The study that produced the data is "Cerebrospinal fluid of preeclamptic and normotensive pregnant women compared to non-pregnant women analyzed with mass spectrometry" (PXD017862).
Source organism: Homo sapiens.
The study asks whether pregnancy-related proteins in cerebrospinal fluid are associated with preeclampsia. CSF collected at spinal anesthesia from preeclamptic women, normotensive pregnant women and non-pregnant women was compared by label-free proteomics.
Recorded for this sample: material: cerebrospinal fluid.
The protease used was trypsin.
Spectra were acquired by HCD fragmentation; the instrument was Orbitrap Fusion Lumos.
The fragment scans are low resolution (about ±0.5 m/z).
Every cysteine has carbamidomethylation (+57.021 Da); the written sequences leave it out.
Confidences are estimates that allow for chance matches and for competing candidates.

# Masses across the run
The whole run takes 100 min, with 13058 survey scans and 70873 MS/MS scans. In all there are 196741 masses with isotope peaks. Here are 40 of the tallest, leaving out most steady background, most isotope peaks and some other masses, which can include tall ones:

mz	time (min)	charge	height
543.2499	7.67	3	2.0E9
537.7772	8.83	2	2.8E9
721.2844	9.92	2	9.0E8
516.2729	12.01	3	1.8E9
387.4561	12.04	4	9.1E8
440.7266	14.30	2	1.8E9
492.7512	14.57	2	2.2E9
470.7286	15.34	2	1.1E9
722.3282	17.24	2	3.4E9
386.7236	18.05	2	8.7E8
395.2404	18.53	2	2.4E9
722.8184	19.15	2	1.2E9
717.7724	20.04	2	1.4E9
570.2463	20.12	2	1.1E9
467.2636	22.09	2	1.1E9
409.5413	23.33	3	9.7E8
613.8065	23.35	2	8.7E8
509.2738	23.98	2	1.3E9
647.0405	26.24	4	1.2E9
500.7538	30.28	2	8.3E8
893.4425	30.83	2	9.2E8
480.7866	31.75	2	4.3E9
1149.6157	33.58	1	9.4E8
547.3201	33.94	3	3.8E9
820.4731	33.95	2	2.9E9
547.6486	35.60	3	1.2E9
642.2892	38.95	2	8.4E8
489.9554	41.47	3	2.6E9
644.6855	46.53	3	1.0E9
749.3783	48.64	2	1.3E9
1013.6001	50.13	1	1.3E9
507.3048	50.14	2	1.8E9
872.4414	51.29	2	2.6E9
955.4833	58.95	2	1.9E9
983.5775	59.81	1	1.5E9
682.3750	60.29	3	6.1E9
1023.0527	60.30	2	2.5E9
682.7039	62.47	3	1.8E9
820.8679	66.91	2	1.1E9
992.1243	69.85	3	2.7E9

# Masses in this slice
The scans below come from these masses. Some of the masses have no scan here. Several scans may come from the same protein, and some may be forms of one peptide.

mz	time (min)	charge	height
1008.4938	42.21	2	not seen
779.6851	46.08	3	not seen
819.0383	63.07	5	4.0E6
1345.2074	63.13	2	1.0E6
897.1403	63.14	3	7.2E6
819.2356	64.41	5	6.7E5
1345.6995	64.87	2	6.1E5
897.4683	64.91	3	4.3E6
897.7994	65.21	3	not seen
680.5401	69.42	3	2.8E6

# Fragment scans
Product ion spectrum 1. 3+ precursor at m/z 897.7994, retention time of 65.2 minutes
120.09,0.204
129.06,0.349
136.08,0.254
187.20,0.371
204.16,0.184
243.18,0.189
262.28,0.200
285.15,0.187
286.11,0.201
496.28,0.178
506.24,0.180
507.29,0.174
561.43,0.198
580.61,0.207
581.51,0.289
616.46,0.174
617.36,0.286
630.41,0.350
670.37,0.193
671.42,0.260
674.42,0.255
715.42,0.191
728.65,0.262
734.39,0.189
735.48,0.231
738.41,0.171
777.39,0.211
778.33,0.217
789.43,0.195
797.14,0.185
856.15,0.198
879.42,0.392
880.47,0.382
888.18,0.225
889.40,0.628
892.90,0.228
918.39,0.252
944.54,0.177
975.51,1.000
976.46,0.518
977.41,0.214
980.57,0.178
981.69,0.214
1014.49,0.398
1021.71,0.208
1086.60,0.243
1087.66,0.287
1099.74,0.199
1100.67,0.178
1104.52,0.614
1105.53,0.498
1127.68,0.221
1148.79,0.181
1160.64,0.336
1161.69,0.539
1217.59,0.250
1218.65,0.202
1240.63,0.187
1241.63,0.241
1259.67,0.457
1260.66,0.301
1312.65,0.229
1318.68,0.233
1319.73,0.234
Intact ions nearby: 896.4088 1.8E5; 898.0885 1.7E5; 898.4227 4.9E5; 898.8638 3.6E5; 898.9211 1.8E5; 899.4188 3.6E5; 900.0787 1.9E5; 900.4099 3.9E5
Likeliest peptide: GVQ(deam)IQAHPSQLVLTLEGEDLGELDK as its M+1 isotope
Certainty: 0.50
Could also be: GVQIQ(deam)AHPSQLVLTLEGEDLGELDK as its M+1 isotope (0.40)
Annotated peaks, taking the likeliest candidate: 262.28 is y(2) | 561.43 is y(5) | 674.42 is y(6) | 789.43 is y(7) | 918.39 is y(8) | 975.51 is y(9) | 1104.52 is y(10) | 1217.59 is y(11) | 1318.68 is y(12) | 286.11 is b(3) | 735.48 is b(7) | 1160.64 is b(11) | 1259.67 is b(12) | 630.41 is b(12)^2+ | 1086.60 is y(10)-18 | 1241.63 is b(12)-18 | 728.65 is b(14)-18^2+ | 129.06 is a(2) or y(1)-18 | 976.46 is y(9) isotope | 1105.53 is y(10) isotope | 1218.65 is y(11) isotope | 1260.66 is b(12) isotope | 1319.73 is y(12) isotope

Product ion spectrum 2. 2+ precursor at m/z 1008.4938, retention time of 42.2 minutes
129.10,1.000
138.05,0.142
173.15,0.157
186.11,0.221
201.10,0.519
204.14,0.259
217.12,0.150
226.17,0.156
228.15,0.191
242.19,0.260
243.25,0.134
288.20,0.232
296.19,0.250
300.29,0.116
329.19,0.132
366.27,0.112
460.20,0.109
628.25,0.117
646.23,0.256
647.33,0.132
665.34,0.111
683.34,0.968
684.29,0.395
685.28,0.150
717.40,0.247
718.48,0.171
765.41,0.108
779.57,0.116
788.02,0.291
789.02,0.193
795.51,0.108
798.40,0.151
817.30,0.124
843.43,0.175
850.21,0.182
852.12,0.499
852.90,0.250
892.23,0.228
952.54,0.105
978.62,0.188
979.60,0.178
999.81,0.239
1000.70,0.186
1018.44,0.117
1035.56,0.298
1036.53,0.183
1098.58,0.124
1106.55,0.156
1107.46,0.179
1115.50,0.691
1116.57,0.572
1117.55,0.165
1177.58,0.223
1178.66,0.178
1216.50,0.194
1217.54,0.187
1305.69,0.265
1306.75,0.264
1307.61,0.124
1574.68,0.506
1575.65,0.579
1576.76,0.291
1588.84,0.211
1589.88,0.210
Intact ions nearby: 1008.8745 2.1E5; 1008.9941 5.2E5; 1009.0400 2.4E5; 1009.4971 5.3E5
Likeliest peptide: ISIKPTCTPGWQ(deam)GWNNR
Certainty: 0.75
Could also be: ISIKPTCTPGWQGWNN(deam)R (0.10); none of these (0.15)
Annotated peaks, taking the likeliest candidate: 646.23 is y(5) | 1018.44 is y(8) | 1115.50 is y(9) | 1216.50 is y(10) | 1574.68 is y(13) | 788.02 is y(13)^2+ | 852.12 is y(14)^2+ | 201.10 is b(2) | 628.25 is y(5)-18 | 296.19 is b(3)-18 | 173.15 is a(2) | 999.81 is prec-18^2+ | 647.33 is y(5) isotope | 1116.57 is y(9) isotope | 1217.54 is y(10) isotope | 1575.65 is y(13) isotope

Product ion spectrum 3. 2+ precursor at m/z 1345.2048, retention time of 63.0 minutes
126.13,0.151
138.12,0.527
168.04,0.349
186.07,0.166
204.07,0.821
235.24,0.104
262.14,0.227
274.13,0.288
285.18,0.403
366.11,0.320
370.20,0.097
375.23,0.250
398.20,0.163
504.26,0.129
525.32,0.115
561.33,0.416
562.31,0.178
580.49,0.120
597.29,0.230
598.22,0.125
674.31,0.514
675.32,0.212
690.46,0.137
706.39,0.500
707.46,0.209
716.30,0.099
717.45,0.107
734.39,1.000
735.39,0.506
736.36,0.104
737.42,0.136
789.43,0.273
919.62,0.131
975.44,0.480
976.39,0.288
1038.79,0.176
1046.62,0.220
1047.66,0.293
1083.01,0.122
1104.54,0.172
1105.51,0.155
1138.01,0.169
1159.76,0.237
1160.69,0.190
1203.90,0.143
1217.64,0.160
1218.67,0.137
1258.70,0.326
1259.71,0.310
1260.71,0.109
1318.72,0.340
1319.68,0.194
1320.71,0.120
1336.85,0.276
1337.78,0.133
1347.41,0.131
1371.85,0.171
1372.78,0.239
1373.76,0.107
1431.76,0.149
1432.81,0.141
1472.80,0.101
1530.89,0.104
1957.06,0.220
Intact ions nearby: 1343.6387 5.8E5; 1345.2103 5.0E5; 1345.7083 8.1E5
Likeliest peptide: GVQIQAHPSQLVLTLEGEDLGELDK
Certainty: 0.99
Annotated peaks: 262.14 is y(2) | 375.23 is y(3) | 504.26 is y(4) | 561.33 is y(5) | 674.31 is y(6) | 789.43 is y(7) | 975.44 is y(9) | 1104.54 is y(10) | 1217.64 is y(11) | 1318.72 is y(12) | 1431.76 is y(13) | 1530.89 is y(14) | 285.18 is b(3) | 398.20 is b(4) | 597.29 is b(6) | 734.39 is b(7) | 1046.62 is b(10) | 1159.76 is b(11) | 1258.70 is b(12) | 1371.85 is b(13) | 1472.80 is b(14) | 717.45 is b(7)-17 | 370.20 is a(4) | 706.39 is a(7) | 716.30 is b(7)-18 or y(13)^2+ | 562.31 is y(5) isotope | 675.32 is y(6) isotope | 735.39 is b(7) isotope | 976.39 is y(9) isotope | 1160.69 is b(11) isotope | 1218.67 is y(11) isotope | 1259.71 is b(12) isotope | 1319.68 is y(12) isotope | 1432.81 is y(13) isotope

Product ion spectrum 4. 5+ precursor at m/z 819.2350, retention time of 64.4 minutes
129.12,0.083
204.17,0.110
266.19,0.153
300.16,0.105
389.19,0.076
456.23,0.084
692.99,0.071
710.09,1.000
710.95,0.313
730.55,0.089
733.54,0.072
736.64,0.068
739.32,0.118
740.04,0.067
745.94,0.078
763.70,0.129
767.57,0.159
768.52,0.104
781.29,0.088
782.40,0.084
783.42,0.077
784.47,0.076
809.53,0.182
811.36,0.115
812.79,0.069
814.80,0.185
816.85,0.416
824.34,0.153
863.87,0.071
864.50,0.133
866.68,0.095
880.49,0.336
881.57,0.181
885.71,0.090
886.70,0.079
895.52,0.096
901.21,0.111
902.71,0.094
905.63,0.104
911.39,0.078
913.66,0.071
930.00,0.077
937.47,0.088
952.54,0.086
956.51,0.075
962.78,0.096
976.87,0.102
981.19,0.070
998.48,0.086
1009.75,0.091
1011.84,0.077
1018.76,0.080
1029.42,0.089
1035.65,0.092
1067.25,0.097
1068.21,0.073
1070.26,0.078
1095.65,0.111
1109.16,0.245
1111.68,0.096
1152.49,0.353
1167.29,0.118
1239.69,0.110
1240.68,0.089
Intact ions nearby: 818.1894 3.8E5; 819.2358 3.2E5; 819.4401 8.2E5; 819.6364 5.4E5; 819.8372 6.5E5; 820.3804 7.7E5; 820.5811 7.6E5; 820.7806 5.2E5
Likeliest peptide: HKPWLEPTYHGIVTEN(deam)DNTVLLDPPLIALDKDAPLR
Certainty: 0.40
Could also be: HKPWLEPTYHGIVTENDN(deam)TVLLDPPLIALDKDAPLR (0.35); none of these (0.25)
Annotated peaks, taking the likeliest candidate: 456.23 is y(4) | 998.48 is y(9) | 1111.68 is y(10) | 710.09 is y(13)^2+ | 767.57 is y(14)^2+ | 824.34 is y(15)^2+ | 880.49 is y(16)^2+ | 930.00 is y(17)^2+ | 266.19 is b(2) | 952.54 is b(16)^2+ | 1067.25 is b(18)^2+ | 1167.29 is b(20)^2+ | 730.55 is b(12)^2+ or y(20)^3+ | 1152.49 is b(9) or y(21)^2+

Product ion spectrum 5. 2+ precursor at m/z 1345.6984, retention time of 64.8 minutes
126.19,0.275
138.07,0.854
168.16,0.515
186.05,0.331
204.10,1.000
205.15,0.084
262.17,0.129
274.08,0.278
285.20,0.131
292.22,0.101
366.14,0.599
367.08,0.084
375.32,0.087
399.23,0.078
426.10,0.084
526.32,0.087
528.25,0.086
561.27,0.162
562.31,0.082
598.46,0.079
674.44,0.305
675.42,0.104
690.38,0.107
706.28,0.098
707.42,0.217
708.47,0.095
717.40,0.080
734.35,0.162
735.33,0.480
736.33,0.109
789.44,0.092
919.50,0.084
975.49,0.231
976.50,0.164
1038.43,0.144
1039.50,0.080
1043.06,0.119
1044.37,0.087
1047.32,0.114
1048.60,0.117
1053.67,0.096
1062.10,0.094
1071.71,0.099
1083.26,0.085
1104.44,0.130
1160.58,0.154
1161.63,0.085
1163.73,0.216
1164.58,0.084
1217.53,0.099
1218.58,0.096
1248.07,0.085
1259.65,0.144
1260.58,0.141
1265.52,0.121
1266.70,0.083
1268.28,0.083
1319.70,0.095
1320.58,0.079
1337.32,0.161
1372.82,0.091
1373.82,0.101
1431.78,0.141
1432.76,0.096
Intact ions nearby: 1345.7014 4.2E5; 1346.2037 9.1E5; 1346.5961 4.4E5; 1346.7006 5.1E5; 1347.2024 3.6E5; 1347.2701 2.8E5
Likeliest peptide: GVQIQ(deam)AHPSQLVLTLEGEDLGELDK
Certainty: 0.45
Could also be: GVQ(deam)IQAHPSQLVLTLEGEDLGELDK (0.15); GVQIQAHPSQ(deam)LVLTLEGEDLGELDK (0.05); none of these (0.35)
Annotated peaks, taking the likeliest candidate: 262.17 is y(2) | 375.32 is y(3) | 561.27 is y(5) | 674.44 is y(6) | 789.44 is y(7) | 975.49 is y(9) | 1104.44 is y(10) | 1217.53 is y(11) | 1431.78 is y(13) | 1047.32 is y(19)^2+ | 285.20 is b(3) | 598.46 is b(6) | 735.33 is b(7) | 919.50 is b(9) | 1160.58 is b(11) | 1259.65 is b(12) | 1372.82 is b(13) | 717.40 is b(7)-18 | 707.42 is a(7) | 675.42 is y(6) isotope | 736.33 is b(7) isotope | 976.50 is y(9) isotope | 1161.63 is b(11) isotope | 1260.58 is b(12) isotope | 1432.76 is y(13) isotope

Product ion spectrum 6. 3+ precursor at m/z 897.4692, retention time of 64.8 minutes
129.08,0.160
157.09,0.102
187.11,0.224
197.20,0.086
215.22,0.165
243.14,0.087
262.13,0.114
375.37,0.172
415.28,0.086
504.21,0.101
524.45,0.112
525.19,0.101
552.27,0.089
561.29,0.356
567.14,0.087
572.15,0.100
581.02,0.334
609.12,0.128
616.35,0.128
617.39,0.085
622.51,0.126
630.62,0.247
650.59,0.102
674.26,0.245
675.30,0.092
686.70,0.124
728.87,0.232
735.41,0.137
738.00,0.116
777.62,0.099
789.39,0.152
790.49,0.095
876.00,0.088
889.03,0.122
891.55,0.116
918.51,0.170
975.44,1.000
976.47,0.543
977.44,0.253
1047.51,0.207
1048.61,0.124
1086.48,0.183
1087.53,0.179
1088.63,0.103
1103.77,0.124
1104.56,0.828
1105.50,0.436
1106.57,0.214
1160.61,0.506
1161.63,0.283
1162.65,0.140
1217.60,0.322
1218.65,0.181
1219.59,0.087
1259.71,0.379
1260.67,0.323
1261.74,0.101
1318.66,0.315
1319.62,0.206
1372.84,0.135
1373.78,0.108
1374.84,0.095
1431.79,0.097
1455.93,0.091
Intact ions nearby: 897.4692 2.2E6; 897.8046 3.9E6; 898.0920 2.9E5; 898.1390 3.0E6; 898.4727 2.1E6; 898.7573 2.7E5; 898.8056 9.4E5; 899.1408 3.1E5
Against scan 3, the neutral mass is about 0.99 Da heavier. Shared peaks include scan 3's y(5), y(6), y(7), y(9), y(10), y(11), y(12) and y(13).
Likeliest peptide: GVQ(deam)IQAHPSQLVLTLEGEDLGELDK
Certainty: 0.50
Could also be: GVQIQ(deam)AHPSQLVLTLEGEDLGELDK (0.40)
Annotated peaks, taking the likeliest candidate: 262.13 is y(2) | 375.37 is y(3) | 504.21 is y(4) | 561.29 is y(5) | 674.26 is y(6) | 789.39 is y(7) | 918.51 is y(8) | 975.44 is y(9) | 1104.56 is y(10) | 1217.60 is y(11) | 1318.66 is y(12) | 1431.79 is y(13) | 157.09 is b(2) | 735.41 is b(7) | 1047.51 is b(10) | 524.45 is b(10)^2+ | 1160.61 is b(11) | 581.02 is b(11)^2+ | 1259.71 is b(12) | 630.62 is b(12)^2+ | 1372.84 is b(13) | 1086.48 is y(10)-18 | 129.08 is a(2) or y(1)-18 | 728.87 is b(14)-17^2+ or b(14)-18^2+ | 675.30 is y(6) isotope | 790.49 is y(7) isotope | 976.47 is y(9) isotope | 1048.61 is b(10) isotope | 1105.50 is y(10) isotope | 1161.63 is b(11) isotope | 1218.65 is y(11) isotope | 1260.67 is b(12) isotope | 1319.62 is y(12) isotope | 1373.78 is b(13) isotope

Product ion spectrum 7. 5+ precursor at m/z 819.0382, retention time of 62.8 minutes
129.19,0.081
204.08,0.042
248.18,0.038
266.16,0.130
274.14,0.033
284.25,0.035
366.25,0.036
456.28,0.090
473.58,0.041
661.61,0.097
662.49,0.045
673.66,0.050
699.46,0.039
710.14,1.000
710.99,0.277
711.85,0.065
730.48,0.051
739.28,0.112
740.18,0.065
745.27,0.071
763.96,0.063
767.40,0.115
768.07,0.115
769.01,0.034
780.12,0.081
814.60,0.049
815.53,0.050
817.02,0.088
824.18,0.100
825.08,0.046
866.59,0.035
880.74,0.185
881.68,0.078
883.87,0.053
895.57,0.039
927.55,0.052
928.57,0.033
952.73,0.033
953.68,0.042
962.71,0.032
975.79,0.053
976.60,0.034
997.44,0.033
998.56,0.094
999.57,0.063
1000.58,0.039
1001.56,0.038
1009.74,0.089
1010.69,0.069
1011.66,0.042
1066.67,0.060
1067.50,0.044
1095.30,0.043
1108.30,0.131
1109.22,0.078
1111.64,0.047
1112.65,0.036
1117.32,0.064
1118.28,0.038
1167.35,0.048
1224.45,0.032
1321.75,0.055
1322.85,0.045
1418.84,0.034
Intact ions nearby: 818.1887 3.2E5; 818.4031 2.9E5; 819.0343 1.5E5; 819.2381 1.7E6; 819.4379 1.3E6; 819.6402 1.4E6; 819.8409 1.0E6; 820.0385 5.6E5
Likeliest peptide: HKPWLEPTYHGIVTENDNTVLLDPPLIALDKDAPLR
Certainty: 0.99
Annotated peaks: 456.28 is y(4) | 699.46 is y(6) | 814.60 is y(7) | 927.55 is y(8) | 998.56 is y(9) | 1111.64 is y(10) | 1321.75 is y(12) | 661.61 is y(12)^2+ | 1418.84 is y(13) | 710.14 is y(13)^2+ | 767.40 is y(14)^2+ | 824.18 is y(15)^2+ | 880.74 is y(16)^2+ | 266.16 is b(2) | 780.12 is b(13)^2+ | 1009.74 is b(17)^2+ | 1066.67 is b(18)^2+ | 1117.32 is b(19)^2+ | 248.18 is b(2)-18 | 1108.30 is b(19)-18^2+ | 739.28 is b(19)-18^3+ | 928.57 is y(8) isotope | 999.57 is y(9) isotope | 1112.65 is y(10) isotope | 1322.85 is y(12) isotope

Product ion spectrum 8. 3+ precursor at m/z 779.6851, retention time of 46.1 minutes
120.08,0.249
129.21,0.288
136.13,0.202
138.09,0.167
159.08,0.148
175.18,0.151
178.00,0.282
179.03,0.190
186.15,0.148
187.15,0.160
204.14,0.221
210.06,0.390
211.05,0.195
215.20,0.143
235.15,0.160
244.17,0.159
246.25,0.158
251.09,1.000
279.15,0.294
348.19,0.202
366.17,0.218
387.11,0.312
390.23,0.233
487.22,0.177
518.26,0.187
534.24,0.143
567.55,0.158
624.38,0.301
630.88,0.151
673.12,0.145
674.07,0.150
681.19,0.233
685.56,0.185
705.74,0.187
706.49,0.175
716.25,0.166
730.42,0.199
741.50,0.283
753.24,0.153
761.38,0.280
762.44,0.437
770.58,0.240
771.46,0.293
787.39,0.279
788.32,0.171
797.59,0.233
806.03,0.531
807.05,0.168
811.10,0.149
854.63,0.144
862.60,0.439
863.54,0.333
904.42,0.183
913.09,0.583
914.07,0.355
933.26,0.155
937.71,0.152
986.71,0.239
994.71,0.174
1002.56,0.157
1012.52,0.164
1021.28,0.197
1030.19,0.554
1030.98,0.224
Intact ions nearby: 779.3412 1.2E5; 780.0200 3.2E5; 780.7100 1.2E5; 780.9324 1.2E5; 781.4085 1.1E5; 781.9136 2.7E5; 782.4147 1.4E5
Likeliest peptide: DYSFTIQ(deam)AYDCGKGPDGTNVK
Certainty: 0.90
Annotated peaks: 246.25 is y(2) | 518.26 is y(5) | 730.42 is y(7) | 787.39 is y(8) | 487.22 is y(10)^2+ | 624.38 is y(12)^2+ | 705.74 is y(13)^2+ | 806.03 is y(15)^2+ | 862.60 is y(16)^2+ | 913.09 is y(17)^2+ | 986.71 is y(18)^2+ | 1030.19 is y(19)^2+ | 279.15 is b(2) | 366.17 is b(3) | 348.19 is b(3)-18 | 251.09 is a(2) | 741.50 is y(14)^2+ or y(20)^3+ | 120.08 is imm. F | 136.13 is imm. Y | 788.32 is y(8) isotope

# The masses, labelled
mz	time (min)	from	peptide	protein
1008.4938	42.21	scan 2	ISIKPTCTPGWQ(deam)GWNNR (uncertain)	CLSTN1, if the peptide is right
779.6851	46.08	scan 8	DYSFTIQ(deam)AYDCGKGPDGTNVK	CLSTN1
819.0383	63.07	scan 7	HKPWLEPTYHGIVTENDNTVLLDPPLIALDKDAPLR	CLSTN1
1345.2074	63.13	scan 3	GVQIQAHPSQLVLTLEGEDLGELDK	CLSTN1
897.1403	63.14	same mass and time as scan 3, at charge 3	GVQIQAHPSQLVLTLEGEDLGELDK	CLSTN1
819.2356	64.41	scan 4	HKPWLEPTYHGIVTEN(deam)DNTVLLDPPLIALDKDAPLR (only a guess)	CLSTN1, if the peptide is right
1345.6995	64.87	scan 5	GVQIQ(deam)AHPSQLVLTLEGEDLGELDK (only a guess)	CLSTN1, if the peptide is right
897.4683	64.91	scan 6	GVQ(deam)IQAHPSQLVLTLEGEDLGELDK (site uncertain)	CLSTN1
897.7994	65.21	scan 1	GVQ(deam)IQAHPSQLVLTLEGEDLGELDK as its M+1 isotope (uncertain)	CLSTN1
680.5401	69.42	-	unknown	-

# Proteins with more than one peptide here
- Scans 1, 3, 6, 7 and 8: 3 peptides of Calsyntenin-1 (CLSTN1, O94985). These scans cover residues 34-69, 123-143 and 576-600 of its 981 residues. Scans 2, 4 and 5 may belong here too.